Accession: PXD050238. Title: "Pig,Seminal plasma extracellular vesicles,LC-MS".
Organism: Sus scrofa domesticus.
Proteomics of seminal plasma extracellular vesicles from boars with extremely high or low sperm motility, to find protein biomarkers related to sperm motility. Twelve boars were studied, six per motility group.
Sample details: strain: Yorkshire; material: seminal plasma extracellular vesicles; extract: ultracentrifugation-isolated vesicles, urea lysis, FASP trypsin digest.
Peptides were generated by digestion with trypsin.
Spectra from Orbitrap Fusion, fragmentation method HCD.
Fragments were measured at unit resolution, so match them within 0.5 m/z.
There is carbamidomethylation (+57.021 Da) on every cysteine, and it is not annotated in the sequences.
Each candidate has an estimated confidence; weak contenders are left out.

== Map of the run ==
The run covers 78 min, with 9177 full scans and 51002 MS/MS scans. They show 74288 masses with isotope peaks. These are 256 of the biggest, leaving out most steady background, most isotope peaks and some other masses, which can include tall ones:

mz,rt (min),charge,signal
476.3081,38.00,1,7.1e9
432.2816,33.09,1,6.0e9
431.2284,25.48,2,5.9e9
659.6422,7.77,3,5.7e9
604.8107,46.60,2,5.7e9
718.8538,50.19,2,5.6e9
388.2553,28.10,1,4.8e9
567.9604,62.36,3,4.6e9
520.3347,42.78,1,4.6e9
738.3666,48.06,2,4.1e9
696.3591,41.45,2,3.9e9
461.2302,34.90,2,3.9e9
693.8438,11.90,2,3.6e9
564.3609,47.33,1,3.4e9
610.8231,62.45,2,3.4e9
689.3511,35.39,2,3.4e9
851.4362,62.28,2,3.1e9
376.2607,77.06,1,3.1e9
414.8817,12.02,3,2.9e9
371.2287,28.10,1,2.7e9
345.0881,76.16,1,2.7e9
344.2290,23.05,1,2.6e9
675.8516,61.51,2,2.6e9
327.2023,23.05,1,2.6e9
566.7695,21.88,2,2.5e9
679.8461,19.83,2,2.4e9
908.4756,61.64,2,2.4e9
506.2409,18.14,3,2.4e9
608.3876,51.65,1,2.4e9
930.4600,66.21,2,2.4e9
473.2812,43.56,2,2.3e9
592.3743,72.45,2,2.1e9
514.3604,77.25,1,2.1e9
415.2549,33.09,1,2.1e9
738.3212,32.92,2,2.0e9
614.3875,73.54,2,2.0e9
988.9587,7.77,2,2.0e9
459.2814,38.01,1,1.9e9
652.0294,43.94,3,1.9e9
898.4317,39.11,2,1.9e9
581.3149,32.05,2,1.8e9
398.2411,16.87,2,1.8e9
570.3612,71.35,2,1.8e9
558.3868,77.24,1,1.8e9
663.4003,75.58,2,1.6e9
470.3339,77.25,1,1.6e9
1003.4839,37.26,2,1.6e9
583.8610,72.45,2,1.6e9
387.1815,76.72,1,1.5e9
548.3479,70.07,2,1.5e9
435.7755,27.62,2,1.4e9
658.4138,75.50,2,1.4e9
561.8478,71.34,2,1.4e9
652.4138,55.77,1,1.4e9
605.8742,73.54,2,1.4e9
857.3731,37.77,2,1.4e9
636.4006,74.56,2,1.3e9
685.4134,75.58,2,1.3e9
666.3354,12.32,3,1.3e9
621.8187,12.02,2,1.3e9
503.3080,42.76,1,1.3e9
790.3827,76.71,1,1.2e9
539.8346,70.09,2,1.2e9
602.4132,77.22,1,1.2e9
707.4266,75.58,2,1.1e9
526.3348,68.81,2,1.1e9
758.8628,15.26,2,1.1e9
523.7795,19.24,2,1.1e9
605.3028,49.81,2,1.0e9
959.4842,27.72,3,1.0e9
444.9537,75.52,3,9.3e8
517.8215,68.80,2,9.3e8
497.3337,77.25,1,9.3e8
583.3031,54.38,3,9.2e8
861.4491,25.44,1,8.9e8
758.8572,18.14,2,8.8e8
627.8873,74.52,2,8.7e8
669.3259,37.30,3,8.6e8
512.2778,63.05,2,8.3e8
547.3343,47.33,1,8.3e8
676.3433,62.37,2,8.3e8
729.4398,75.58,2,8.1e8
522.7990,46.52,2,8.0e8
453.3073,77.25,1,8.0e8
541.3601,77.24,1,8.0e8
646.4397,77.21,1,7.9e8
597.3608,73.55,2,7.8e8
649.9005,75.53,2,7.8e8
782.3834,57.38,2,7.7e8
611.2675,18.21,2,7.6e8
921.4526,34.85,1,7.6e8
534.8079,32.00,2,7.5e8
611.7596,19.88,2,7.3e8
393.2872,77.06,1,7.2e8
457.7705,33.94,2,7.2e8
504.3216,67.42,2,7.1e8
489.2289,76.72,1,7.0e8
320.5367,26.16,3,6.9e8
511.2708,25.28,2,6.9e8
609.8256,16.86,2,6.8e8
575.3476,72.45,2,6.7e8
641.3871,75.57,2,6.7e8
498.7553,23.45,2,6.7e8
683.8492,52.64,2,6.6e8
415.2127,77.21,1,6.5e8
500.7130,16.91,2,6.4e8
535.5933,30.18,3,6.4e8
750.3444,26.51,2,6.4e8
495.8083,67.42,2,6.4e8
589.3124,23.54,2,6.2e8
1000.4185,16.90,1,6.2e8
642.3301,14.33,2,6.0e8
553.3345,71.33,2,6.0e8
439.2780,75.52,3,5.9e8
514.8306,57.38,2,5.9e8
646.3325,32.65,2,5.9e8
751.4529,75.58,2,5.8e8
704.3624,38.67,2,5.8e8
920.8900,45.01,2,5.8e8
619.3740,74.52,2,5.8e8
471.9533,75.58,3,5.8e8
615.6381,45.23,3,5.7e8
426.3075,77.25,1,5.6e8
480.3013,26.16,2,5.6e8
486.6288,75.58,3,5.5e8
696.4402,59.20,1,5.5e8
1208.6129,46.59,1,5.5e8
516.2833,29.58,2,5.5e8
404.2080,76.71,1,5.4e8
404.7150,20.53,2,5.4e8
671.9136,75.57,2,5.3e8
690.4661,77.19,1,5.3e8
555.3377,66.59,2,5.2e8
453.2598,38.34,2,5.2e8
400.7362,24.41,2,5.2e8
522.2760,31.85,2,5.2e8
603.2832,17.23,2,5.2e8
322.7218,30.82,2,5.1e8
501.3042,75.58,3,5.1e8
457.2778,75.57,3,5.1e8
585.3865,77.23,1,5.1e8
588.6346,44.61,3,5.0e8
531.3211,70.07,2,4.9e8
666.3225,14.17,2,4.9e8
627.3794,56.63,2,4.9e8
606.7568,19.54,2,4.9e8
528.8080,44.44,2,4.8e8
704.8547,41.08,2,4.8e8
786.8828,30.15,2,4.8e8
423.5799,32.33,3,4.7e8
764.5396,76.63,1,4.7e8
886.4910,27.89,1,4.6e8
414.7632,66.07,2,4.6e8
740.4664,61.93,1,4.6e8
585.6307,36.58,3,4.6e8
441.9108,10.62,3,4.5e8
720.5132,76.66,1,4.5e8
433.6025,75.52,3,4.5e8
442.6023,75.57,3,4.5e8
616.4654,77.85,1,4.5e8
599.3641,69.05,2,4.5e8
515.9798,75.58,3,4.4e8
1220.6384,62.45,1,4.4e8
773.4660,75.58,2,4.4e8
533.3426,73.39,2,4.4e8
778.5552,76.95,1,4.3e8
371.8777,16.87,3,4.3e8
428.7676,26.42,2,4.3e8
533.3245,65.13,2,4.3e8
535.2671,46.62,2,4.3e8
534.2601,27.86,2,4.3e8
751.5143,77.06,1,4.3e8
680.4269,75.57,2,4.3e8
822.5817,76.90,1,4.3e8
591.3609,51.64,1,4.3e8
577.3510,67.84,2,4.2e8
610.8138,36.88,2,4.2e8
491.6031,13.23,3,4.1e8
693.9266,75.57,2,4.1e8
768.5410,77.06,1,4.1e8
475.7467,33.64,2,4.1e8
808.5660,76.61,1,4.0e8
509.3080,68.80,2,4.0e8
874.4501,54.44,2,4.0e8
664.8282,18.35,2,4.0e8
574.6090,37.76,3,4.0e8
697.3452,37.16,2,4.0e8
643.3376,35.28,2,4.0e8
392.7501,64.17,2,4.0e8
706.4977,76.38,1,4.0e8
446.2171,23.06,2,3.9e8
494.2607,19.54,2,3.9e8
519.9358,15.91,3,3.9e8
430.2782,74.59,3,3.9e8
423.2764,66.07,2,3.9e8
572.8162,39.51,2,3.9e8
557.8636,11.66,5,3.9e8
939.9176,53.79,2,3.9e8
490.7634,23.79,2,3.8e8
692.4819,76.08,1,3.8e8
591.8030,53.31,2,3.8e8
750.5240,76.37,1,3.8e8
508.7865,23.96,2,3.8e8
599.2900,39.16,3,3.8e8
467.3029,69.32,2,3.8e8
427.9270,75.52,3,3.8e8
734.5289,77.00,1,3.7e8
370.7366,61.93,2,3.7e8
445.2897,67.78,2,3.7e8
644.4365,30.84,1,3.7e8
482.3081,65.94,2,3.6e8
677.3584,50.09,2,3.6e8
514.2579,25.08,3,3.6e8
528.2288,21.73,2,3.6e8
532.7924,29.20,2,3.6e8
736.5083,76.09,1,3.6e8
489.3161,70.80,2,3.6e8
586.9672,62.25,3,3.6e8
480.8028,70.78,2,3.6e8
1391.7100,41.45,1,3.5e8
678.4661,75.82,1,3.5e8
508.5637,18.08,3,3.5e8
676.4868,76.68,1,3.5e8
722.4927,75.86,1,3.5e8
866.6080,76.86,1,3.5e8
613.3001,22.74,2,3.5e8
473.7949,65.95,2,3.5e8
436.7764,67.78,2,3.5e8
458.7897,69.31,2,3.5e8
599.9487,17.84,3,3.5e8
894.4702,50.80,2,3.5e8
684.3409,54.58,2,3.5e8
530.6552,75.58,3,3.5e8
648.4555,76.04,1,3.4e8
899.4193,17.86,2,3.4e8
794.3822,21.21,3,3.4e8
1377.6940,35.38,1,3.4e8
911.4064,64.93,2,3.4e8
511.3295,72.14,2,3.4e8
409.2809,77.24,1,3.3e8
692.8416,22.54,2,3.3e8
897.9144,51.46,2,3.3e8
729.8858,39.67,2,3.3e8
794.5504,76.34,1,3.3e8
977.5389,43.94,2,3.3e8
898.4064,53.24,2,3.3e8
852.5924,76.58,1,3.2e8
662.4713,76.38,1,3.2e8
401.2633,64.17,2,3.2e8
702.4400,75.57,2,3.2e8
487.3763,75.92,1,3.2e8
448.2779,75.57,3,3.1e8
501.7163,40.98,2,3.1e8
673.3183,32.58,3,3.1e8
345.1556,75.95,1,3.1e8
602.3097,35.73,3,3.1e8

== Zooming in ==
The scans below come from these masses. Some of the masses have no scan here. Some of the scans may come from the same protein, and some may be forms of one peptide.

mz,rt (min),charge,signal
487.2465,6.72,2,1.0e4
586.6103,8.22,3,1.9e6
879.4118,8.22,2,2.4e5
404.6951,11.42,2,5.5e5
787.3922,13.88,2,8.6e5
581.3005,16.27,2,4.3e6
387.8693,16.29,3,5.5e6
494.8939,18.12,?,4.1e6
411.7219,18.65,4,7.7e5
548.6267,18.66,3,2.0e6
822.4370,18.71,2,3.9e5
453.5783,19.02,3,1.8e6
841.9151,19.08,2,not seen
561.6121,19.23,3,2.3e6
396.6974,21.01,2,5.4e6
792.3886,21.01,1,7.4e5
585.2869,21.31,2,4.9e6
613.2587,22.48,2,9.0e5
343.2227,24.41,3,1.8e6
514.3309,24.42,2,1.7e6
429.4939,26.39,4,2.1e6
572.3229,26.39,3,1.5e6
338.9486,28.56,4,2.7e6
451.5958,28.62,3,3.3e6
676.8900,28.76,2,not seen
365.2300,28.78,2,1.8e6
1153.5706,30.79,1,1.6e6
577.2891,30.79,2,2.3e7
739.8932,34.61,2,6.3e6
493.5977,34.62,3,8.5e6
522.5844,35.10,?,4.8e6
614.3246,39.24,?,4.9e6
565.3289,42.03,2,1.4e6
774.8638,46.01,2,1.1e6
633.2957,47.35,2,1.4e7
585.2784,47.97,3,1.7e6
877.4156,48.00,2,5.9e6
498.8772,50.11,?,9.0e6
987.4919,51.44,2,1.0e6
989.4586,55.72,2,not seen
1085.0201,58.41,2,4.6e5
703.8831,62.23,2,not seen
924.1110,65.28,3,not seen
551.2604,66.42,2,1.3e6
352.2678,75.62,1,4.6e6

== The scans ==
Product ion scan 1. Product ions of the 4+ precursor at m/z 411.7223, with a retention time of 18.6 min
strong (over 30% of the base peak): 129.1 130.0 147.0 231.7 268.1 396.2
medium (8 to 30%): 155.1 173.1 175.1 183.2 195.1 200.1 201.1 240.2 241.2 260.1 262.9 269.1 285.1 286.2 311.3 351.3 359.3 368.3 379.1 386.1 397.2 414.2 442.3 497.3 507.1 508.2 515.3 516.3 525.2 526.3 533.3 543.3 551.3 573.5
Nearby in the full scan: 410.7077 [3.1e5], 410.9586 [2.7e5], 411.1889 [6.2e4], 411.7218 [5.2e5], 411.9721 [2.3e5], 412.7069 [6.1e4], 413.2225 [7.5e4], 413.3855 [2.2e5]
Interpreted peaks: 147.0 = y_1 +K, 260.1 = y_2 +L, 573.5 = y_5 +EAL, 551.3 = y_10^2+, 286.2 = b_2 +ER, 414.2 = b_3 +Q, 543.3 = b_4 +E, 129.1 = y_1-H2O, 268.1 = b_2-H2O, 396.2 = b_3-H2O, 386.1 = a_3
Putative IDs: {"ERQEAEEAKEALLK": 0.99}
Protein: Moesin (MSN, P26042)

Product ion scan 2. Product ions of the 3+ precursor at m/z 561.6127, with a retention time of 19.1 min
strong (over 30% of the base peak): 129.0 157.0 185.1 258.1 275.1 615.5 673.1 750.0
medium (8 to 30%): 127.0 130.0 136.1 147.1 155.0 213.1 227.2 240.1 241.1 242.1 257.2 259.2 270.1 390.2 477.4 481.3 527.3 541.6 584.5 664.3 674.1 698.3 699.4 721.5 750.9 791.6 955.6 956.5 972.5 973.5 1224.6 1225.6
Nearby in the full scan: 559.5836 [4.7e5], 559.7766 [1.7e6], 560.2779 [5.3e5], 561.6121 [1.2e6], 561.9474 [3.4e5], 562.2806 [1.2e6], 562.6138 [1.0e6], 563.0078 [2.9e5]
Interpreted peaks: 147.1 = y_1 +K, 275.1 = y_2 +Q, 390.2 = y_3 +D, 972.5 = y_8, 615.5 = y_10^2+ +TR, 673.1 = y_11^2+ +D, 721.5 = y_12^2+ +P, 481.3 = y_12^3+, 750.0 = y_13^2+ +G, 185.1 = b_2 +AL, 129.0 = y_1-H2O, 257.2 = y_2-H2O, 258.1 = y_2-NH3, 157.0 = a_2, 527.3 = a_6
Putative IDs: {"ALGPDTRPPECVDQK": 0.99}
Protein: Polypeptide N-acetylgalactosaminyltransferase (GALNT6, A0A4X1WDG8)

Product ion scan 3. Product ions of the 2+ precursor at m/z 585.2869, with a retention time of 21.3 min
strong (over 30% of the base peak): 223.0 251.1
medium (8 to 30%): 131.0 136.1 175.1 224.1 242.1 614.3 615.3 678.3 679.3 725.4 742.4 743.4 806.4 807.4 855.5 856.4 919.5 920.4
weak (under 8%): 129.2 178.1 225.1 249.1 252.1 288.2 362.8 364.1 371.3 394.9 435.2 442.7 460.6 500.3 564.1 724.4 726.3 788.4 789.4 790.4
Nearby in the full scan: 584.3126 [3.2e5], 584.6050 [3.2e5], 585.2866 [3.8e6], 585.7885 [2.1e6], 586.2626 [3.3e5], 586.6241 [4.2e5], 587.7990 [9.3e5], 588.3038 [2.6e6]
Interpreted peaks: 175.1 = y_1 +R, 288.2 = y_2 +I, 435.2 = y_3 +M[+15.9949], 564.1 = y_4 +E, 678.3 = y_5 +N, 806.4 = y_6 +Q, 919.5 = y_7 +L, 251.1 = b_2 +SY, 364.1 = b_3 +L, 788.4 = y_6-H2O, 789.4 = y_6-NH3, 223.0 = a_2, 136.1 = immonium Y, 679.3 = y_5 isotope, 790.4 = y_6-NH3 isotope, 807.4 = y_6 isotope, 920.4 = y_7 isotope
Putative IDs: {"SYLQNEM[+15.9949]IR": 0.99}
Protein: Beta-defensin (DEFB129, A0A8D1ZI35)

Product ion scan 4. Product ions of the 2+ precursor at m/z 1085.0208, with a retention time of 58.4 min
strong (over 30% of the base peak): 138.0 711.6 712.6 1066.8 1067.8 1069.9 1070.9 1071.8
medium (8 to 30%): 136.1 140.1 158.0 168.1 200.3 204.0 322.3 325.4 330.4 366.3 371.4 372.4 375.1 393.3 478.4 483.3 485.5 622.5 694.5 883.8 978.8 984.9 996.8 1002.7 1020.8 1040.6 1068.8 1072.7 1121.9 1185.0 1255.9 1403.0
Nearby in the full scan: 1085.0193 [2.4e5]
Interpreted peaks: 371.4 = y_3 +PVR, 711.6 = y_6 +PNE, 883.8 = y_8 +GD, 984.9 = y_9 +T, 1185.0 = y_11 +LS, 1255.9 = y_12 +A, 1403.0 = y_13 +F, 322.3 = b_3 +SAY, 393.3 = b_4 +A, 694.5 = y_6-NH3, 478.4 = a_5, 136.1 = immonium Y, 712.6 = y_6 isotope
Putative IDs: {"SAYALCTFALSTGDPNEPVR": 0.99}
Protein: Inosine triphosphate pyrophosphatase (ITPA, A0A4X1VB98)

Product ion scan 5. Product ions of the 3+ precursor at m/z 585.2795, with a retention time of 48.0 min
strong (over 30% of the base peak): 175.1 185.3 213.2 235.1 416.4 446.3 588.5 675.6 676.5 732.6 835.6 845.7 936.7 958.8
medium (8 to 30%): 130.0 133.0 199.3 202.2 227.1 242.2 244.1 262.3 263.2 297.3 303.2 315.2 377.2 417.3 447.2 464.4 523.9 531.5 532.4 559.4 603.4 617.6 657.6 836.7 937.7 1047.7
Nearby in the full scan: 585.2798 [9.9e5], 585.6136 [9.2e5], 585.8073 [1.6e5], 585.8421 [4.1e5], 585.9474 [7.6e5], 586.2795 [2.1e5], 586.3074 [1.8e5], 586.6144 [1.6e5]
Interpreted peaks: 175.1 = y_1 +R, 303.2 = y_2 +Q, 416.4 = y_3 +I, 531.5 = y_4 +N[+0.9840], 588.5 = y_5 +G, 675.6 = y_6 +S, 835.6 = y_7 +C, 936.7 = y_8 +T, 263.2 = b_2 +DF, 377.2 = b_3 +N, 464.4 = b_4 +S, 657.6 = y_6-H2O, 1047.7 = y_9-NH3, 446.3 = b_4-H2O, 559.4 = b_5-H2O, 603.4 = b_11-H2O^2+, 235.1 = a_2, 417.3 = y_3 isotope, 447.2 = b_4-H2O isotope, 676.5 = y_6 isotope, 836.7 = y_7 isotope, 937.7 = y_8 isotope
Putative IDs: {"DFNSIIQTCSGN[+0.9840]IQR": 0.95}
Protein: Syntaxin-12 (A0A4X1U3K0)

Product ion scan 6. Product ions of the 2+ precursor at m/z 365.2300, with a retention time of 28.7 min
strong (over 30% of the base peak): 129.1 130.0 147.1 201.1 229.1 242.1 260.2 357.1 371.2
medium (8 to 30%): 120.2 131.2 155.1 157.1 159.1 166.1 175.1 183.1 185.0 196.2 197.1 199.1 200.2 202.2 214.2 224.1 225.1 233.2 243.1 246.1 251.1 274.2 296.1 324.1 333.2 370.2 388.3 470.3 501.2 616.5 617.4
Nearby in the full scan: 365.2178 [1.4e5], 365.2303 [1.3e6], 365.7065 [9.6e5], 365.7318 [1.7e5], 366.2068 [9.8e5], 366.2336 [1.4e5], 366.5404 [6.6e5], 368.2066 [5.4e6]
Interpreted peaks: 147.1 = y_1 +K, 260.2 = y_2 +L, 388.3 = y_4 +GA, 501.2 = y_5 +L, 251.1 = y_5^2+, 229.1 = b_2 +DL, 470.3 = b_5 +LGA, 129.1 = y_1-H2O, 242.1 = y_2-H2O, 324.1 = b_3-H2O, 201.1 = a_2, 357.1 = prec-NH3^2+
Putative IDs: {"DLLGALK": 0.55, "EVIGALK": 0.10, "something else": 0.35}
The fragments do not clearly separate these candidates.

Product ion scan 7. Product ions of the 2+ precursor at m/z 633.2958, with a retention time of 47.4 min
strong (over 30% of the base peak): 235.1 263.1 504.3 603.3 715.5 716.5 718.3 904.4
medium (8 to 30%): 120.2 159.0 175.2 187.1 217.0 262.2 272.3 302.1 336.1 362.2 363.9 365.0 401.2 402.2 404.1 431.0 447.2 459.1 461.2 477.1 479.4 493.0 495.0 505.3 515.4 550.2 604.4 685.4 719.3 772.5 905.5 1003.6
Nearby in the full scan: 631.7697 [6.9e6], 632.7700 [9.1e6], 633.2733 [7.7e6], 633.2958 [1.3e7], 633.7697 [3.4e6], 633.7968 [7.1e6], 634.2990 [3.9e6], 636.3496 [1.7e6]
Interpreted peaks: 262.2 = y_2 +DK, 447.2 = y_4 +GQ, 504.3 = y_5 +G, 603.3 = y_6 +V, 302.1 = y_6^2+, 718.3 = y_7 +D, 904.4 = y_8 +W, 1003.6 = y_9 +V, 263.1 = b_2 +FN[+0.9840], 362.2 = b_3 +V, 235.1 = a_2, 159.0 = immonium W, 505.3 = y_5 isotope, 604.4 = y_6 isotope, 719.3 = y_7 isotope, 905.5 = y_8 isotope
Putative IDs: {"FN[+0.9840]VWDVGGQDK": 0.98}
Protein: ADP-ribosylation factor 6 (ARF6, Q007T5)

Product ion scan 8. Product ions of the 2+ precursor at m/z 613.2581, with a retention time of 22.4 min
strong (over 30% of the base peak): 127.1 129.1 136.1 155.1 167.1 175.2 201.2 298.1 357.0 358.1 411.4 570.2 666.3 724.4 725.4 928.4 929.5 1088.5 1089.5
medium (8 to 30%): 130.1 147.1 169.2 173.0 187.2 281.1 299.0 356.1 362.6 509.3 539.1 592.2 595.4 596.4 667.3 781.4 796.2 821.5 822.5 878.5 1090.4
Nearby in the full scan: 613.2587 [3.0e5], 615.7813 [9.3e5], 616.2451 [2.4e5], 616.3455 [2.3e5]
Interpreted peaks: 175.2 = y_1 +R, 595.4 = y_5, 666.3 = y_6 +A, 781.4 = y_7 +N[+0.9840], 928.4 = y_8 +F, 1088.5 = y_9 +C, 298.1 = b_2 +HC, 281.1 = b_2-NH3, 667.3 = y_6 isotope, 929.5 = y_8 isotope
Putative IDs: {"HCFN[+0.9840]AFASDR": 0.90}
Protein: Polypeptide N-acetylgalactosaminyltransferase (GALNT6, A0A4X1WDG8)

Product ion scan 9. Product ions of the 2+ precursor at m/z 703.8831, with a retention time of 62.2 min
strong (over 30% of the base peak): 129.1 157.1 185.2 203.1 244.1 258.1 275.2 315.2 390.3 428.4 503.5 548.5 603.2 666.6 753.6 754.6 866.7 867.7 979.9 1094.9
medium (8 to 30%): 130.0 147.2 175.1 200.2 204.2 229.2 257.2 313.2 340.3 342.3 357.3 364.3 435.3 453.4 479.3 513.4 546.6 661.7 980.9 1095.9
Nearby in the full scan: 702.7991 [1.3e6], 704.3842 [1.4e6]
Interpreted peaks: 147.2 = y_1 +K, 275.2 = y_2 +Q, 390.3 = y_3 +D, 503.5 = y_4 +L, 666.6 = y_5 +Y, 753.6 = y_6 +S, 866.7 = y_7 +L, 979.9 = y_8 +I, 1094.9 = y_9 +N[+0.9840], 185.2 = b_2 +LA, 313.2 = b_3 +Q, 428.4 = b_4 +N[+0.9840], 257.2 = y_2-H2O, 157.1 = a_2, 513.4 = a_5, 754.6 = y_6 isotope, 867.7 = y_7 isotope, 980.9 = y_8 isotope, 1095.9 = y_9 isotope
Putative IDs: {"LAQN[+0.9840]ILSYLDQK": 0.99}
Protein: BAG family molecular chaperone regulator 5 (BAG5, K9IVC2)

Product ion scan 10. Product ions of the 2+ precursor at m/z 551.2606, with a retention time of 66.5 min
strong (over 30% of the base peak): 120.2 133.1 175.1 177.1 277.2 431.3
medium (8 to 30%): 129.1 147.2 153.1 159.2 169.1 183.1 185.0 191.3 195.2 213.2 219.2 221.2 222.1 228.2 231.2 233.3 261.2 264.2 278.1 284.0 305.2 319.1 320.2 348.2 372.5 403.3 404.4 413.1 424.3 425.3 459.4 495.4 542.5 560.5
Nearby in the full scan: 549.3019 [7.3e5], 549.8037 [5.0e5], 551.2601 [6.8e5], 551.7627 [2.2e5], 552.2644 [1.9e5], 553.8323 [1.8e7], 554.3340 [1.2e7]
Interpreted peaks: 177.1 = y_2 +SA, 264.2 = y_3 +S, 231.2 = b_2 +ET, 159.2 = y_2-H2O, 213.2 = b_2-H2O, 284.0 = b_3-H2O, 431.3 = b_4-H2O, 542.5 = prec-H2O^2+, 120.2 = immonium F
Putative IDs: {"ETAFEFLSSA": 0.50, "something else": 0.50}
Protein: Malate dehydrogenase, cytoplasmic (MDH1, P11708), if the peptide is right

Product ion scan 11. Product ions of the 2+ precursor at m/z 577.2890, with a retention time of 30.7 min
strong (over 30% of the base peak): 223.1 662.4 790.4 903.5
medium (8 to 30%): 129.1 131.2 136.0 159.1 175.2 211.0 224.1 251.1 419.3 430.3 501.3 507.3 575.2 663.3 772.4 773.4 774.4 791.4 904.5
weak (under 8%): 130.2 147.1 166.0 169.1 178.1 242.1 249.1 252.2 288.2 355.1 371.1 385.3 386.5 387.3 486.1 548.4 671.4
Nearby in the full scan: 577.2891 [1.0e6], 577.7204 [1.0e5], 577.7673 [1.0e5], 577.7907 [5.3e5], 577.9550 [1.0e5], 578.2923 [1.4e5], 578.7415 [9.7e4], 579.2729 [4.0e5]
Compared with scan 3, the neutral mass is about 16.00 Da lighter. Shared peaks include that scan's b_2, y_1 and y_2. Shifted by that mass: scan 3's y_3 to 419.3, y_4 to 548.4, y_5 to 662.4, y_6 to 790.4, y_7 to 903.5.
Interpreted peaks: 175.2 = y_1 +R, 288.2 = y_2 +I, 419.3 = y_3 +M, 548.4 = y_4 +E, 662.4 = y_5 +N, 790.4 = y_6 +Q, 903.5 = y_7 +L, 251.1 = b_2 +SY, 772.4 = y_6-H2O, 773.4 = y_6-NH3, 223.1 = a_2, 136.0 = immonium Y, 663.3 = y_5 isotope, 774.4 = y_6-NH3 isotope, 791.4 = y_6 isotope, 904.5 = y_7 isotope
Putative IDs: {"SYLQNEMIR": 0.99}
Protein: Beta-defensin (DEFB129, A0A8D1ZI35)

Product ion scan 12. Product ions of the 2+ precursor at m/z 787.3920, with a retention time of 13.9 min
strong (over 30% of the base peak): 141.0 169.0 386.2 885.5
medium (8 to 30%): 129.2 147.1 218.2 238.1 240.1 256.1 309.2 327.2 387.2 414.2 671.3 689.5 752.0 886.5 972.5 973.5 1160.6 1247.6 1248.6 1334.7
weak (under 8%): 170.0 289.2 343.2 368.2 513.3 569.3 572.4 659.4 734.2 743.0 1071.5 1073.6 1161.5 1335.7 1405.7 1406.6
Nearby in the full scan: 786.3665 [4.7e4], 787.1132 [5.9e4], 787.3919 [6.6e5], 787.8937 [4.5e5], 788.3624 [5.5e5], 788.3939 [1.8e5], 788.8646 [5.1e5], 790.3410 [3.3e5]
Interpreted peaks: 147.1 = y_1 +K, 218.2 = y_2 +A, 289.2 = y_3 +A, 386.2 = y_4 +P, 572.4 = y_6 +SV, 659.4 = y_7 +S, 885.5 = y_9 +PE, 972.5 = y_10 +S, 1073.6 = y_11 +T, 1160.6 = y_12 +S, 1247.6 = y_13 +S, 1334.7 = y_14 +S, 1405.7 = y_15 +A, 752.0 = y_16^2+ +P, 169.0 = b_2 +AP, 240.1 = b_3 +A, 327.2 = b_4 +S, 414.2 = b_5 +S, 129.2 = y_1-H2O, 368.2 = y_4-H2O, 743.0 = y_16-H2O^2+, 309.2 = b_4-H2O, 671.3 = b_8-H2O, 1071.5 = b_12-H2O, 141.0 = a_2, 387.2 = y_4 isotope, 886.5 = y_9 isotope, 973.5 = y_10 isotope, 1161.5 = y_12 isotope, 1248.6 = y_13 isotope, 1335.7 = y_14 isotope, 1406.6 = y_15 isotope
Putative IDs: {"APASSSTSPESSVPAAK": 0.99}
Protein: Solute carrier family 7 member 4 (SLC7A4, A0A4X1UWY0)

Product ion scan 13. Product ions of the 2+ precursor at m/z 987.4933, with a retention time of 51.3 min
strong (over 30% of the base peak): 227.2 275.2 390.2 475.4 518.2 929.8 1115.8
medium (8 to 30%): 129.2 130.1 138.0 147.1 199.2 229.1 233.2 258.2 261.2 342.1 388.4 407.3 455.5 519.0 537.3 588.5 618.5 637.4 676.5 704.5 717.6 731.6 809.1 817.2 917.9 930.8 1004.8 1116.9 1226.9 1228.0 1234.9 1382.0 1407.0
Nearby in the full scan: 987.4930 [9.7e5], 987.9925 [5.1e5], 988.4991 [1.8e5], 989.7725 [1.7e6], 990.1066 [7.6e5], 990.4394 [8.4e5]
Interpreted peaks: 147.1 = y_1 +K, 275.2 = y_2 +Q, 388.4 = y_3 +I, 475.4 = y_4 +S, 588.5 = y_5 +I, 717.6 = y_6 +E, 929.8 = y_8 +PD, 1115.8 = y_10 +GE, 1407.0 = y_12 +YQ, 817.2 = y_14^2+ +PE, 229.1 = b_2 +ID, 342.1 = b_3 +L, 731.6 = b_6 +PEY, 129.2 = y_1-H2O, 258.2 = y_2-NH3, 930.8 = y_8 isotope, 1116.9 = y_10 isotope
Putative IDs: {"IDLPEYQGEPDEISIQK": 0.99}
Protein: Inosine triphosphate pyrophosphatase (ITPA, A0A4X1VB98)

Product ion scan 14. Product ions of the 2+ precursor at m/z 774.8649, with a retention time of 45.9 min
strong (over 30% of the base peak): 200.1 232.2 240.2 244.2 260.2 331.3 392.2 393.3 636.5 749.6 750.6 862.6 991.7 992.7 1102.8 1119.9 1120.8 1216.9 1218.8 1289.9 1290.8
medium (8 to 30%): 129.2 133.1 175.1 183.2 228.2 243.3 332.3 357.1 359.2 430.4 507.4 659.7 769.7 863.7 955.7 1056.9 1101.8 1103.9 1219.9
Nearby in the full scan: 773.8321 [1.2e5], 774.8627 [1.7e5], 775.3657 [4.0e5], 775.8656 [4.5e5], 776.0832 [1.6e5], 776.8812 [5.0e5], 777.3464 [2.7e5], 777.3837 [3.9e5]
Interpreted peaks: 175.1 = y_1 +R, 392.2 = y_3 +CG, 507.4 = y_4 +D, 636.5 = y_5 +E, 749.6 = y_6 +I, 862.6 = y_7 +I, 991.7 = y_8 +E, 1119.9 = y_9 +Q, 1218.8 = y_10 +V, 1289.9 = y_11 +A, 260.2 = b_2 +VC, 331.3 = b_3 +A, 430.4 = b_4 +V, 1101.8 = y_9-H2O, 232.2 = y_2 or a_2, 750.6 = y_6 isotope, 863.7 = y_7 isotope, 992.7 = y_8 isotope, 1120.8 = y_9 isotope, 1219.9 = y_10 isotope
Putative IDs: {"VCAVQEIIEDCGR": 0.99}
Protein: BAG family molecular chaperone regulator 5 (CKB, A0A4X1TS40)

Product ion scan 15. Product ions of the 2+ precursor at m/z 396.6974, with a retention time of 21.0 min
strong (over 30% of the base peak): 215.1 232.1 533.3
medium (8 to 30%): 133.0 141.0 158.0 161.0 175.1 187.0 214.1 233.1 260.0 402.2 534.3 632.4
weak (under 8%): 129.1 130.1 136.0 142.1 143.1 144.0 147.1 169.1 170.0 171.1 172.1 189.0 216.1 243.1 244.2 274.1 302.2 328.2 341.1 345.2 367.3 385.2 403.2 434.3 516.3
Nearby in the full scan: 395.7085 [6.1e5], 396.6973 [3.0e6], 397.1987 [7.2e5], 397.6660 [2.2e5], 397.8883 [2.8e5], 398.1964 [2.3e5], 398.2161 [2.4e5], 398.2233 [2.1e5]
Interpreted peaks: 175.1 = y_1 +R, 345.2 = y_3 +LG, 402.2 = y_4 +G, 533.3 = y_5 +M, 632.4 = y_6 +V, 260.0 = b_2 +CV, 158.0 = y_1-NH3, 214.1 = y_2-H2O, 215.1 = y_2-NH3, 328.2 = y_3-NH3, 385.2 = y_4-NH3, 516.3 = y_5-NH3, 133.0 = a_1, 232.1 = y_2 or a_2, 403.2 = y_4 isotope, 534.3 = y_5 isotope
Putative IDs: {"CVMGLGR": 0.99}
Protein: Beta-defensin (DEFB129, A0A8D1ZI35)

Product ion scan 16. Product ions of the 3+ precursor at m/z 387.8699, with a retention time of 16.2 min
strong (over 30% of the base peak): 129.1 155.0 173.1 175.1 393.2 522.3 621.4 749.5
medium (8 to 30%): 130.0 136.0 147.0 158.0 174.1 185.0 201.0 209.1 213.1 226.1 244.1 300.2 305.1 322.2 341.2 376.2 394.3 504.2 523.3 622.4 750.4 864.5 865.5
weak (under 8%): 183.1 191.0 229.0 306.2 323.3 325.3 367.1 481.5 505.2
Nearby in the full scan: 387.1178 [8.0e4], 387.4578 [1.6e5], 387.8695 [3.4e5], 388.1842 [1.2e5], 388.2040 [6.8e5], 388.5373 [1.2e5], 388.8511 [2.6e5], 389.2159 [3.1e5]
Interpreted peaks: 175.1 = y_1 +R, 322.2 = y_2 +F, 393.2 = y_3 +A, 522.3 = y_4 +E, 621.4 = y_5 +V, 749.5 = y_6 +K, 864.5 = y_7 +D, 481.5 = y_8^2+ +P, 201.0 = b_2 +AE, 158.0 = y_1-NH3, 305.1 = y_2-NH3, 504.2 = y_4-H2O, 183.1 = b_2-H2O, 173.1 = a_2, 376.2 = y_3-NH3 or b_7-H2O^2+, 394.3 = y_3 isotope, 523.3 = y_4 isotope, 622.4 = y_5 isotope, 750.4 = y_6 isotope, 865.5 = y_7 isotope
Putative IDs: {"AEPDKVEAFR": 0.99}
Protein: Phosphoglycerate kinase 2 (PGK2, Q6RI85)

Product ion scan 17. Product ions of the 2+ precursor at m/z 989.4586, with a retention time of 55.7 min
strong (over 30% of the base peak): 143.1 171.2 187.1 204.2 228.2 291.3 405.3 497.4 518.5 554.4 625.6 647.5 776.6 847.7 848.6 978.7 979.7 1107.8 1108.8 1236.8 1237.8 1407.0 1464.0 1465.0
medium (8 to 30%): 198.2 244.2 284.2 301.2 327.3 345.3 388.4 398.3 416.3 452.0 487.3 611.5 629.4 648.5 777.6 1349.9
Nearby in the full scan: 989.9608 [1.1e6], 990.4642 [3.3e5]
Interpreted peaks: 204.2 = y_2 +GK, 291.3 = y_3 +S, 405.3 = y_4 +N, 518.5 = y_5 +L, 647.5 = y_6 +E, 776.6 = y_7 +E, 847.7 = y_8 +A, 978.7 = y_9 +M, 1107.8 = y_10 +E, 1236.8 = y_11 +E, 1349.9 = y_12 +L, 1407.0 = y_13 +G, 1464.0 = y_14 +G, 171.2 = b_2 +VA, 228.2 = b_3 +G, 629.4 = b_8, 388.4 = y_4-NH3, 497.4 = b_6-H2O, 611.5 = b_8-H2O, 143.1 = a_2, 301.2 = a_4, 487.3 = a_6, 554.4 = b_7-H2O or y_10^2+, 648.5 = y_6 isotope, 777.6 = y_7 isotope, 848.6 = y_8 isotope, 979.7 = y_9 isotope, 1108.8 = y_10 isotope, 1237.8 = y_11 isotope, 1465.0 = y_14 isotope
Putative IDs: {"VAGTGEGGLEEMAEELNSGK": 0.99}
Protein: Drebrin-like protein (A0A8D0QNV0)

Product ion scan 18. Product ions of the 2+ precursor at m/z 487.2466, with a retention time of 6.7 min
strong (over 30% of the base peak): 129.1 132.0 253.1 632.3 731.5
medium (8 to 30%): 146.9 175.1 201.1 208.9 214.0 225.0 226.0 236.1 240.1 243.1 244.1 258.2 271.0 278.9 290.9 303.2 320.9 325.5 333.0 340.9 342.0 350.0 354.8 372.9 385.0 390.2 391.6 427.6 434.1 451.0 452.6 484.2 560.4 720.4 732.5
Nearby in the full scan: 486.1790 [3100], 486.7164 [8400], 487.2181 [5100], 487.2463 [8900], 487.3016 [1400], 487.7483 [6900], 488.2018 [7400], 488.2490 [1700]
Interpreted peaks: 175.1 = y_1 +R, 303.2 = y_2 +Q, 632.3 = y_5 +TNN, 731.5 = y_6 +V, 243.1 = b_2 +NQ, 225.0 = b_2-H2O, 226.0 = b_2-NH3, 732.5 = y_6 isotope
Putative IDs: {"NQVTNNQR": 0.95}
Protein: Phosphoglycerate kinase 2 (PGK2, Q6RI85)

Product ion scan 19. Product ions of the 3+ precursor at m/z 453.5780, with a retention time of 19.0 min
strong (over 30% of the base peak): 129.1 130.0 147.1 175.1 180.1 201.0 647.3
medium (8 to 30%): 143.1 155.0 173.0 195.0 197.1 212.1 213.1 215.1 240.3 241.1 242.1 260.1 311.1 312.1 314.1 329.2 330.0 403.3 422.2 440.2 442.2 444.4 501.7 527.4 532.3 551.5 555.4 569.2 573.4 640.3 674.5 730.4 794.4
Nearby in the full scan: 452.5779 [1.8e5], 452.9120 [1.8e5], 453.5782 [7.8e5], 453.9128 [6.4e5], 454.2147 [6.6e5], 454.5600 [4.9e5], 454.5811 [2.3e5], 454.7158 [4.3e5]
Compared with scan 1, the neutral mass is about 285.15 Da lighter. Shared peaks include that scan's y_1, y_2, y_5 and y_10^2+.
Interpreted peaks: 147.1 = y_1 +K, 260.1 = y_2 +L, 444.4 = y_4 +AL, 573.4 = y_5 +E, 551.5 = y_10^2+, 329.2 = b_3 +QEA, 129.1 = y_1-H2O, 555.4 = y_5-H2O, 241.1 = b_2-NH3, 311.1 = b_3-H2O, 312.1 = b_3-NH3, 440.2 = b_4-H2O, 569.2 = b_5-H2O, 640.3 = b_6-H2O
Putative IDs: {"QEAEEAKEALLK": 0.99}
Protein: Moesin (MSN, P26042)

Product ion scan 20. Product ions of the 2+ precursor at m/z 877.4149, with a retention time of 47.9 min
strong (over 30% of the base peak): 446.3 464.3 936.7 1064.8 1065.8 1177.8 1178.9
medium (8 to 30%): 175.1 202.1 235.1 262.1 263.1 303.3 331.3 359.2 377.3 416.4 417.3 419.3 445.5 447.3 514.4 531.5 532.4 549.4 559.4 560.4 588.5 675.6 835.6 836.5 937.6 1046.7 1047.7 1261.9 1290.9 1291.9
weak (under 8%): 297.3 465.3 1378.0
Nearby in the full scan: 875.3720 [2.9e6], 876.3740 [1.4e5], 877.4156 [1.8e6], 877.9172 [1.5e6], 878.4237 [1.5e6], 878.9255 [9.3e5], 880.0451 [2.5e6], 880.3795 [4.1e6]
The same neutral mass as scan 5, in a different charge state and at about the same time. Shared peaks include scan 5's y_1, y_2, y_3, y_4, y_5, y_6, y_7 and y_8.
Interpreted peaks: 175.1 = y_1 +R, 303.3 = y_2 +Q, 416.4 = y_3 +I, 531.5 = y_4 +N[+0.9840], 588.5 = y_5 +G, 675.6 = y_6 +S, 835.6 = y_7 +C, 936.7 = y_8 +T, 1064.8 = y_9 +Q, 1177.8 = y_10 +I, 1290.9 = y_11 +I, 1378.0 = y_12 +S, 263.1 = b_2 +DF, 377.3 = b_3 +N, 464.3 = b_4 +S, 514.4 = y_4-NH3, 1046.7 = y_9-H2O, 1047.7 = y_9-NH3, 359.2 = b_3-H2O, 446.3 = b_4-H2O, 559.4 = b_5-H2O, 235.1 = a_2, 549.4 = a_5, 417.3 = y_3 isotope, 465.3 = b_4 isotope, 836.5 = y_7 isotope, 937.6 = y_8 isotope, 1065.8 = y_9 isotope, 1178.9 = y_10 isotope, 1291.9 = y_11 isotope
Putative IDs: {"DFNSIIQTCSGN[+0.9840]IQR": 0.90}
Protein: Syntaxin-12 (A0A4X1U3K0)

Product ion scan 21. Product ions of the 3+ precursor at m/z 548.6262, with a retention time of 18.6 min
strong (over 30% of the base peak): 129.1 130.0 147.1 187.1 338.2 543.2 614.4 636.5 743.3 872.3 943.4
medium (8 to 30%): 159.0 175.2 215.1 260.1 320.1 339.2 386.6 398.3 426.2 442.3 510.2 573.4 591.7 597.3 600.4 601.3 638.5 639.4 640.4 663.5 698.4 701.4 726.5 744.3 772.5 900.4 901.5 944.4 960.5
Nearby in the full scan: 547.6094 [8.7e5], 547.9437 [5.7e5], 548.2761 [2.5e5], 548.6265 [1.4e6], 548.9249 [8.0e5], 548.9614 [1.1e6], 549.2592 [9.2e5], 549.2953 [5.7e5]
The same neutral mass as scan 1, in a different charge state and at about the same time. Shared peaks include scan 1's b_4, y_1, y_2 and y_5.
Interpreted peaks: 147.1 = y_1 +K, 260.1 = y_2 +L, 187.1 = y_3^2+ +L, 573.4 = y_5 +EA, 701.4 = y_6 +K, 772.5 = y_7 +A, 386.6 = y_7^2+, 543.2 = b_4, 614.4 = b_5 +A, 743.3 = b_6 +E, 872.3 = b_7 +E, 943.4 = b_8 +A, 636.5 = b_11^2+ +KEA, 129.1 = y_1-H2O, 426.2 = y_4-H2O, 442.3 = y_8-H2O^2+, 597.3 = b_5-NH3, 744.3 = b_6 isotope, 944.4 = b_8 isotope
Putative IDs: {"ERQEAEEAKEALLK": 0.95}
Protein: Moesin (MSN, P26042)

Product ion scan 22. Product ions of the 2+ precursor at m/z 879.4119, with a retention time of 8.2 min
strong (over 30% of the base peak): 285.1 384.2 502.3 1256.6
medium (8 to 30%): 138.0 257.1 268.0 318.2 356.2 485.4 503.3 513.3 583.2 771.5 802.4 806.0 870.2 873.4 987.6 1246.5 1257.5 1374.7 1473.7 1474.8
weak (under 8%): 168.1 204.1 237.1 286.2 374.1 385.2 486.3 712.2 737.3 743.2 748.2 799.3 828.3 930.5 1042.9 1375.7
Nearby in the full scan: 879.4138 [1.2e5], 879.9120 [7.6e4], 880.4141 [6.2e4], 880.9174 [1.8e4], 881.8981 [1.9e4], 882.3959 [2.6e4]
Interpreted peaks: 318.2 = y_3 +GNK, 502.3 = y_5 +PS, 802.4 = y_8 +GQD, 930.5 = y_9 +K, 987.6 = y_10 +G, 1374.7 = y_13 +EEE, 1473.7 = y_14 +V, 737.3 = y_14^2+, 806.0 = y_15^2+ +H, 285.1 = b_2 +FH, 384.2 = b_3 +V, 513.3 = b_4 +E, 771.5 = b_6 +EE, 828.3 = b_7 +G, 1256.6 = b_11, 257.1 = a_2, 356.2 = a_3, 485.4 = a_4 or y_10-H2O^2+, 870.2 = prec-H2O^2+, 385.2 = b_3 isotope, 503.3 = y_5 isotope, 1257.5 = b_11 isotope, 1375.7 = y_13 isotope, 1474.8 = y_14 isotope
Putative IDs: {"FHVEEEGKGQDPSGNK": 0.99}
Protein: Phosphoglycerate kinase 2 (PGK2, Q6RI85)

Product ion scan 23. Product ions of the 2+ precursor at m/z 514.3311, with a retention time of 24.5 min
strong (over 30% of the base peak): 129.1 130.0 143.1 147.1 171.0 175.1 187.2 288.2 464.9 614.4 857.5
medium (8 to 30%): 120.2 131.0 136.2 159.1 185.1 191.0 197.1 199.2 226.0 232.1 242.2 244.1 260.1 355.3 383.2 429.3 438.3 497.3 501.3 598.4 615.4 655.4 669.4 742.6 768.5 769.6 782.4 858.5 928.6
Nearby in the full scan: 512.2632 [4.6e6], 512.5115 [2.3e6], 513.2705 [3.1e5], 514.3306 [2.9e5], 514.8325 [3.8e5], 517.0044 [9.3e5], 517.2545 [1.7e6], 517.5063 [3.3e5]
Interpreted peaks: 147.1 = y_1 +K, 260.1 = y_2 +I, 501.3 = y_4 +QL, 614.4 = y_5 +I, 742.6 = y_6 +K, 857.5 = y_7 +D, 429.3 = y_7^2+, 928.6 = y_8 +A, 464.9 = y_8^2+, 171.0 = b_2 +VA, 655.4 = b_6, 768.5 = b_7 +L, 129.1 = y_1-H2O, 242.2 = y_2-H2O, 355.3 = y_3-H2O, 143.1 = a_2, 769.6 = b_7 isotope, 858.5 = y_7 isotope
Putative IDs: {"VADKIQLIK": 0.99}
Protein: Phosphoglycerate kinase 2 (PGK2, Q6RI85)

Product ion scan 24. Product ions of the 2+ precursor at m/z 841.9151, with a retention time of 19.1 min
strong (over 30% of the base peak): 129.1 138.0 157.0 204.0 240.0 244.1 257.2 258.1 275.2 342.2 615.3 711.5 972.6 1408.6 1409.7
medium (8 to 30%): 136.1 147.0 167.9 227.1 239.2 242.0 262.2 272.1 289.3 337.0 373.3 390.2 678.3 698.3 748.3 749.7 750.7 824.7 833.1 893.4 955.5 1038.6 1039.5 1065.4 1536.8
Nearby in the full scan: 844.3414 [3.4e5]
The same neutral mass as scan 2, at another charge and at about the same time. Shared peaks include scan 2's y_1, y_2, y_3, y_8, y_10^2+ and y_13^2+.
Interpreted peaks: 147.0 = y_1 +K, 275.2 = y_2 +Q, 390.2 = y_3 +D, 972.6 = y_8, 615.3 = y_10^2+ +TR, 749.7 = y_13^2+ +GPD, 242.0 = b_3 +ALG, 711.5 = b_7, 1408.6 = b_13, 1536.8 = b_14 +Q, 129.1 = y_1-H2O, 257.2 = y_2-H2O, 258.1 = y_2-NH3, 955.5 = y_8-NH3, 157.0 = a_2, 833.1 = prec-H2O^2+, 1409.7 = b_13 isotope
Putative IDs: {"ALGPDTRPPECVDQK": 0.99}
Protein: Polypeptide N-acetylgalactosaminyltransferase (GALNT6, A0A4X1WDG8)

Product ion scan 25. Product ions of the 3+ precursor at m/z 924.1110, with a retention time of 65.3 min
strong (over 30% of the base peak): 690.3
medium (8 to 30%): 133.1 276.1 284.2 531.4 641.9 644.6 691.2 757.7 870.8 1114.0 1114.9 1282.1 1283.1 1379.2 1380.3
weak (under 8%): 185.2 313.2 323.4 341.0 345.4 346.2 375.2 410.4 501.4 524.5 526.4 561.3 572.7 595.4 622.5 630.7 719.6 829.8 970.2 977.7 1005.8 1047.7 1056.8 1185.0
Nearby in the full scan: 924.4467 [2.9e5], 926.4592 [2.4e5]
Interpreted peaks: 531.4 = y_4, 644.6 = y_5 +L, 757.7 = y_6 +L, 870.8 = y_7 +I, 1056.8 = y_9 +SV, 1114.0 = y_10 +G, 1185.0 = y_11 +A, 1282.1 = y_12 +P, 641.9 = y_12^2+, 1379.2 = y_13 +P, 690.3 = y_13^2+, 276.1 = b_2 +DC, 375.2 = b_3 +V, 719.6 = b_7, 1047.7 = b_10 +EQA, 829.8 = b_16^2+, 501.4 = b_5-H2O, 1114.9 = y_10 isotope, 1283.1 = y_12 isotope, 1380.3 = y_13 isotope
Putative IDs: {"DCVGSEAEQACANPPAGSVILLENLR": 0.99}
Protein: Phosphoglycerate kinase 2 (PGK2, Q6RI85)

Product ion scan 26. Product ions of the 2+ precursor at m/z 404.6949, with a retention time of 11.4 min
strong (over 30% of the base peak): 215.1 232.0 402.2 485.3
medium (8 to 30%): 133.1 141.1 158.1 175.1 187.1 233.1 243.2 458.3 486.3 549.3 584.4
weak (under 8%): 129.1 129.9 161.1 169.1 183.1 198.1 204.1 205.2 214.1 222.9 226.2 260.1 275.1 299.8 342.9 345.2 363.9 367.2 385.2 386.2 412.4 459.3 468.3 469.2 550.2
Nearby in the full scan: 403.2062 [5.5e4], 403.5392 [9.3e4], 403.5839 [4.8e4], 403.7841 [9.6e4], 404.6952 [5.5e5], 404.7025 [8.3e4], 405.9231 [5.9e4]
Against scan 15, the neutral mass is about 16.00 Da heavier. The peaks in common include that scan's b_2, y_1, y_3 and y_4. Moved by the same mass: that scan's y_5 to 549.3.
Interpreted peaks: 175.1 = y_1 +R, 345.2 = y_3 +LG, 402.2 = y_4 +G, 549.3 = y_5 +M[+15.9949], 275.1 = y_5^2+, 260.1 = b_2 +CV, 158.1 = y_1-NH3, 214.1 = y_2-H2O, 385.2 = y_4-NH3, 133.1 = a_1, 232.0 = y_2 or a_2, 550.2 = y_5 isotope
Putative IDs: {"CVM[+15.9949]GLGR": 0.99}
Protein: Beta-defensin (DEFB129, A0A8D1ZI35)

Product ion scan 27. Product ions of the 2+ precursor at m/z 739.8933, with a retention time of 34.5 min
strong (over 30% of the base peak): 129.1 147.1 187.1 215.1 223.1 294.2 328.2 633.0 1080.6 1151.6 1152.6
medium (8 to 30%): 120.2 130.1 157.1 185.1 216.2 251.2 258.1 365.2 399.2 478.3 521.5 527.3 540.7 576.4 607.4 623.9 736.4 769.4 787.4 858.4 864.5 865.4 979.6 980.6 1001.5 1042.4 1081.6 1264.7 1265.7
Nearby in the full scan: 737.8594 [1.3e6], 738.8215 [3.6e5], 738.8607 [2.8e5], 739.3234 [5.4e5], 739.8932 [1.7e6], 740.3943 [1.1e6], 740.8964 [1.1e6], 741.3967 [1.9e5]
Interpreted peaks: 147.1 = y_1 +K, 294.2 = y_2 +F, 365.2 = y_3 +A, 478.3 = y_4 +I, 607.4 = y_5 +E, 736.4 = y_6 +E, 864.5 = y_7 +K, 979.6 = y_8 +D, 1080.6 = y_9 +T, 1151.6 = y_10 +A, 576.4 = y_10^2+, 1264.7 = y_11 +I, 633.0 = y_11^2+, 215.1 = b_2 +DV, 328.2 = b_3 +I, 399.2 = b_4 +A, 1001.5 = b_9, 129.1 = y_1-H2O, 623.9 = y_11-H2O^2+, 187.1 = a_2, 120.2 = immonium F, 980.6 = y_8 isotope, 1081.6 = y_9 isotope, 1152.6 = y_10 isotope, 1265.7 = y_11 isotope
Putative IDs: {"DVIATDKEEIAFK": 0.99}
Protein: Malate dehydrogenase, cytoplasmic (MDH1, P11708)

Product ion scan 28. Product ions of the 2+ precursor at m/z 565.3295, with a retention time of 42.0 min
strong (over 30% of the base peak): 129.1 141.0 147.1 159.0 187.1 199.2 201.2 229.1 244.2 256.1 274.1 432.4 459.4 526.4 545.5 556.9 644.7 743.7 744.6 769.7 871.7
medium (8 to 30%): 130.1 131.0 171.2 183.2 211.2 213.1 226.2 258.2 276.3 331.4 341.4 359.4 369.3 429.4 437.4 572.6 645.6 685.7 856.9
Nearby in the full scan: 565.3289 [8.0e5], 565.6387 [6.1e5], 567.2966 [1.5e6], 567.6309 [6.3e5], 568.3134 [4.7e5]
Interpreted peaks: 147.1 = y_1 +K, 276.3 = y_2 +E, 432.4 = y_4 +GV, 545.5 = y_5 +L, 644.7 = y_6 +V, 743.7 = y_7 +V, 856.9 = y_8 +I, 159.0 = b_2 +GT, 274.1 = b_3 +D, 258.2 = y_2-H2O, 256.1 = b_3-H2O, 369.3 = b_4-H2O, 131.0 = a_2, 359.4 = a_4, 645.6 = y_6 isotope, 744.6 = y_7 isotope
Putative IDs: {"GTDIVVLGVEK": 0.99}
Protein: Proteasome subunit alpha type (A0A8D2BKW8)

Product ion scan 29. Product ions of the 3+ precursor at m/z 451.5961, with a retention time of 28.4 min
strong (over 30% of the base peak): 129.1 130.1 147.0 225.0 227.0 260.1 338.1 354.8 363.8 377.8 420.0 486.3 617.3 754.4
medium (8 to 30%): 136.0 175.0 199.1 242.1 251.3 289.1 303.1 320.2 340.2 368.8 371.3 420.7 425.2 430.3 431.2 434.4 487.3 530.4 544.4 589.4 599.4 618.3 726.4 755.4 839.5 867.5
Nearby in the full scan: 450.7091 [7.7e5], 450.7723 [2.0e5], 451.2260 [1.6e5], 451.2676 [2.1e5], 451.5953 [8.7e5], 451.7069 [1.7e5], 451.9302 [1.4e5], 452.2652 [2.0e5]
Interpreted peaks: 147.0 = y_1 +K, 260.1 = y_2 +I, 486.3 = y_4 +PE, 599.4 = y_5 +L, 320.2 = b_2 +YR, 530.4 = b_4 +PL, 617.3 = b_5 +S, 754.4 = b_6 +H, 377.8 = b_6^2+, 867.5 = b_7 +L, 434.4 = b_7^2+, 129.1 = y_1-H2O, 371.3 = y_3-H2O, 303.1 = b_2-NH3, 425.2 = b_7-H2O^2+, 368.8 = y_6^2+ or b_6-H2O^2+, 136.0 = immonium Y, 487.3 = y_4 isotope, 618.3 = b_5 isotope, 755.4 = b_6 isotope
Putative IDs: {"YRPLSHLPEIK": 0.99}
Protein: Beta-defensin (DEFB129, A0A8D1ZI35)

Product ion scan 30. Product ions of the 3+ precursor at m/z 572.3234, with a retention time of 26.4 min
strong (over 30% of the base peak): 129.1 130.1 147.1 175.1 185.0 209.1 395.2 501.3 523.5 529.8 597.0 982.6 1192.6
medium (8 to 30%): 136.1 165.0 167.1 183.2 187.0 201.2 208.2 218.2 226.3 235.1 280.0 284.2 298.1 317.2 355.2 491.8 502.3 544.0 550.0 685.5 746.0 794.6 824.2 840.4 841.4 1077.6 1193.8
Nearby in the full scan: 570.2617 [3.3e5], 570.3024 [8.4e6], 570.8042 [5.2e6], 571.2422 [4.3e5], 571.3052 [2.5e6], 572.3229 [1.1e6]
Interpreted peaks: 147.1 = y_1 +K, 218.2 = y_2 +A, 317.2 = y_3 +V, 501.3 = y_5 +PS, 355.2 = y_7^2+ +AH, 824.2 = y_8 +D, 982.6 = y_10 +SA, 491.8 = y_10^2+, 1192.6 = y_12 +PL, 597.0 = y_12^2+, 529.8 = y_16^3+, 226.3 = b_2 +KP, 523.5 = b_5 +PSL, 1077.6 = b_11, 129.1 = y_1-H2O, 201.2 = y_2-NH3, 208.2 = b_2-H2O, 209.1 = b_2-NH3, 502.3 = y_5 isotope, 1193.8 = y_12 isotope
Putative IDs: {"KPPSLPLSADAHPSVAK": 0.99}
Protein: BAG family molecular chaperone regulator 5 (CKB, A0A4X1TS40)

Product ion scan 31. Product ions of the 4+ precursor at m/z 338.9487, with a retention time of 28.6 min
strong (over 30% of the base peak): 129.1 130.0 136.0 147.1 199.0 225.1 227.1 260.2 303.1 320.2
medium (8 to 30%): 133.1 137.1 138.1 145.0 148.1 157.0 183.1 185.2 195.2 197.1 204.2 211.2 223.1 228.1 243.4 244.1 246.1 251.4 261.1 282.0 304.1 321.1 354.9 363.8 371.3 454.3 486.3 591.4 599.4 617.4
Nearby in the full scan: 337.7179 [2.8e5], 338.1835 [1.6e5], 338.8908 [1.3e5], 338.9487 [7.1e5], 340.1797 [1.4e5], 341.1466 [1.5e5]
Same neutral mass as scan 29, in a different charge state and at about the same time. The peaks in common include that scan's b_2, b_5, y_1, y_2, y_4 and y_5.
Interpreted peaks: 147.1 = y_1 +K, 260.2 = y_2 +I, 195.2 = y_3^2+ +E, 486.3 = y_4 +P, 599.4 = y_5 +L, 320.2 = b_2 +YR, 617.4 = b_5 +PLS, 129.1 = y_1-H2O, 371.3 = y_3-H2O, 303.1 = b_2-NH3, 136.0 = immonium Y
Putative IDs: {"YRPLSHLPEIK": 0.99}
Protein: Beta-defensin (DEFB129, A0A8D1ZI35)

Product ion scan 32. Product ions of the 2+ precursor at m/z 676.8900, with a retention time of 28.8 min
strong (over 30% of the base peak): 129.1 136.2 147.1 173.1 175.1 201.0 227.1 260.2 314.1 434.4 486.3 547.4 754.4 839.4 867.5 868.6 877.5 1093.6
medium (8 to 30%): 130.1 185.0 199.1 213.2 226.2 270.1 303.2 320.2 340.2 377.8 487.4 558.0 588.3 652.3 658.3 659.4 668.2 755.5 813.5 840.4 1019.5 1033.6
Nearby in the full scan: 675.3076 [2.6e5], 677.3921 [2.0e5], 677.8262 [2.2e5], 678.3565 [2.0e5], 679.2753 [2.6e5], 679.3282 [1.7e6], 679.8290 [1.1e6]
Same neutral mass as scan 31, in a different charge state and at about the same time. Recurring here: scan 31's b_2, y_1, y_2 and y_4.
Interpreted peaks: 147.1 = y_1 +K, 260.2 = y_2 +I, 486.3 = y_4 +PE, 1033.6 = y_9, 320.2 = b_2 +YR, 754.4 = b_6, 377.8 = b_6^2+, 867.5 = b_7 +L, 434.4 = b_7^2+, 1093.6 = b_9 +PE, 547.4 = b_9^2+, 129.1 = y_1-H2O, 303.2 = b_2-NH3, 668.2 = prec-H2O^2+, 487.4 = y_4 isotope, 755.5 = b_6 isotope, 868.6 = b_7 isotope
Putative IDs: {"YRPLSHLPEIK": 0.99}
Protein: Beta-defensin (DEFB129, A0A8D1ZI35)

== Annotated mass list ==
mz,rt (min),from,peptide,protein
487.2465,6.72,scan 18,NQVTNNQR,PGK2
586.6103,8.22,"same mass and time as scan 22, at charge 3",FHVEEEGKGQDPSGNK,PGK2
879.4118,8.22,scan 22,FHVEEEGKGQDPSGNK,PGK2
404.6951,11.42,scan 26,CVM[+15.9949]GLGR,DEFB129
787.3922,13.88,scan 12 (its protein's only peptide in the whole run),APASSSTSPESSVPAAK,SLC7A4 (rests on one peptide)
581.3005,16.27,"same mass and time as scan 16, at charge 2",AEPDKVEAFR,PGK2
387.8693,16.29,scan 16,AEPDKVEAFR,PGK2
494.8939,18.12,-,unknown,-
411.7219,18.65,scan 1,ERQEAEEAKEALLK,MSN
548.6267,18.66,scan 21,ERQEAEEAKEALLK,MSN
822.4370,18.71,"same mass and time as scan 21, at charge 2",ERQEAEEAKEALLK,MSN
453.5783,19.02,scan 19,QEAEEAKEALLK,MSN
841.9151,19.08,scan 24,ALGPDTRPPECVDQK,GALNT6
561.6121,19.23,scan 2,ALGPDTRPPECVDQK,GALNT6
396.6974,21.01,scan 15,CVMGLGR,DEFB129
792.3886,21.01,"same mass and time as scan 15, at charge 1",CVMGLGR,DEFB129
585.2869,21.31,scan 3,SYLQNEM[+15.9949]IR,DEFB129
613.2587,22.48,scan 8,HCFN[+0.9840]AFASDR,GALNT6
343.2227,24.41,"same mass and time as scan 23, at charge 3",VADKIQLIK,PGK2
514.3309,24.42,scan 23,VADKIQLIK,PGK2
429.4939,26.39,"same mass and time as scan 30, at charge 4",KPPSLPLSADAHPSVAK,CKB
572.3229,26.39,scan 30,KPPSLPLSADAHPSVAK,CKB
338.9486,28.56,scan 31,YRPLSHLPEIK,DEFB129
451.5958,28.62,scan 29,YRPLSHLPEIK,DEFB129
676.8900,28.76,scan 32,YRPLSHLPEIK,DEFB129
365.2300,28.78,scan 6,DLLGALK (uncertain),-
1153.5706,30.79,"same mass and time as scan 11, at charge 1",SYLQNEMIR,DEFB129
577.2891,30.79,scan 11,SYLQNEMIR,DEFB129
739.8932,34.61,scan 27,DVIATDKEEIAFK,MDH1
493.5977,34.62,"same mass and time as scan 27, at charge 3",DVIATDKEEIAFK,MDH1
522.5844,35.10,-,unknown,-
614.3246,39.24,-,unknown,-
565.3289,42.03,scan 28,GTDIVVLGVEK,Proteasome subunit alpha type (A0A8D2BKW8)
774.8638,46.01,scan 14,VCAVQEIIEDCGR,CKB
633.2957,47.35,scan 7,FN[+0.9840]VWDVGGQDK,ARF6
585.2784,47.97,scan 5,DFNSIIQTCSGN[+0.9840]IQR,Syntaxin-12 (A0A4X1U3K0)
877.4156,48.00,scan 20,DFNSIIQTCSGN[+0.9840]IQR,Syntaxin-12 (A0A4X1U3K0)
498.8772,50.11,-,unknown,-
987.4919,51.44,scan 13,IDLPEYQGEPDEISIQK,ITPA
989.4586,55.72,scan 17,VAGTGEGGLEEMAEELNSGK,Drebrin-like protein (A0A8D0QNV0)
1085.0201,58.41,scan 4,SAYALCTFALSTGDPNEPVR,ITPA
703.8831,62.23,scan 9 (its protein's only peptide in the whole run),LAQN[+0.9840]ILSYLDQK,BAG5 (rests on one peptide)
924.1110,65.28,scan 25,DCVGSEAEQACANPPAGSVILLENLR,PGK2
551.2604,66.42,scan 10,ETAFEFLSSA (only a guess),"MDH1, if the peptide is right"
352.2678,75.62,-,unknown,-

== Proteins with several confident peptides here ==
- Scans 1, 19 and 21: 2 peptides of Moesin (MSN, P26042). These scans cover residues 392-405 of its 577 residues.
- Scans 2, 8 and 24: 2 peptides of Polypeptide N-acetylgalactosaminyltransferase (GALNT6, A0A4X1WDG8). These scans cover residues 140-149 and 155-169 of its 745 residues.
- Scans 3, 11, 15, 26, 29, 31 and 32: 3 peptides of Beta-defensin (DEFB129, A0A8D1ZI35). These scans cover residues 27-33, 65-73 and 95-105 of its 179 residues.
- Scans 4 and 13: 2 peptides of Inosine triphosphate pyrophosphatase (ITPA, A0A4X1VB98). These scans cover residues 132-148 and 203-222 of its 313 residues.
- Scans 14 and 30: 2 peptides of BAG family molecular chaperone regulator 5 (CKB, A0A4X1TS40). These scans cover residues 156-185 of its 543 residues.
- Scans 16, 18, 22, 23 and 25: 5 peptides of Phosphoglycerate kinase 2 (PGK2, Q6RI85). These scans cover residues 32-39, 98-139, 142-151 and 217-225 of its 417 residues.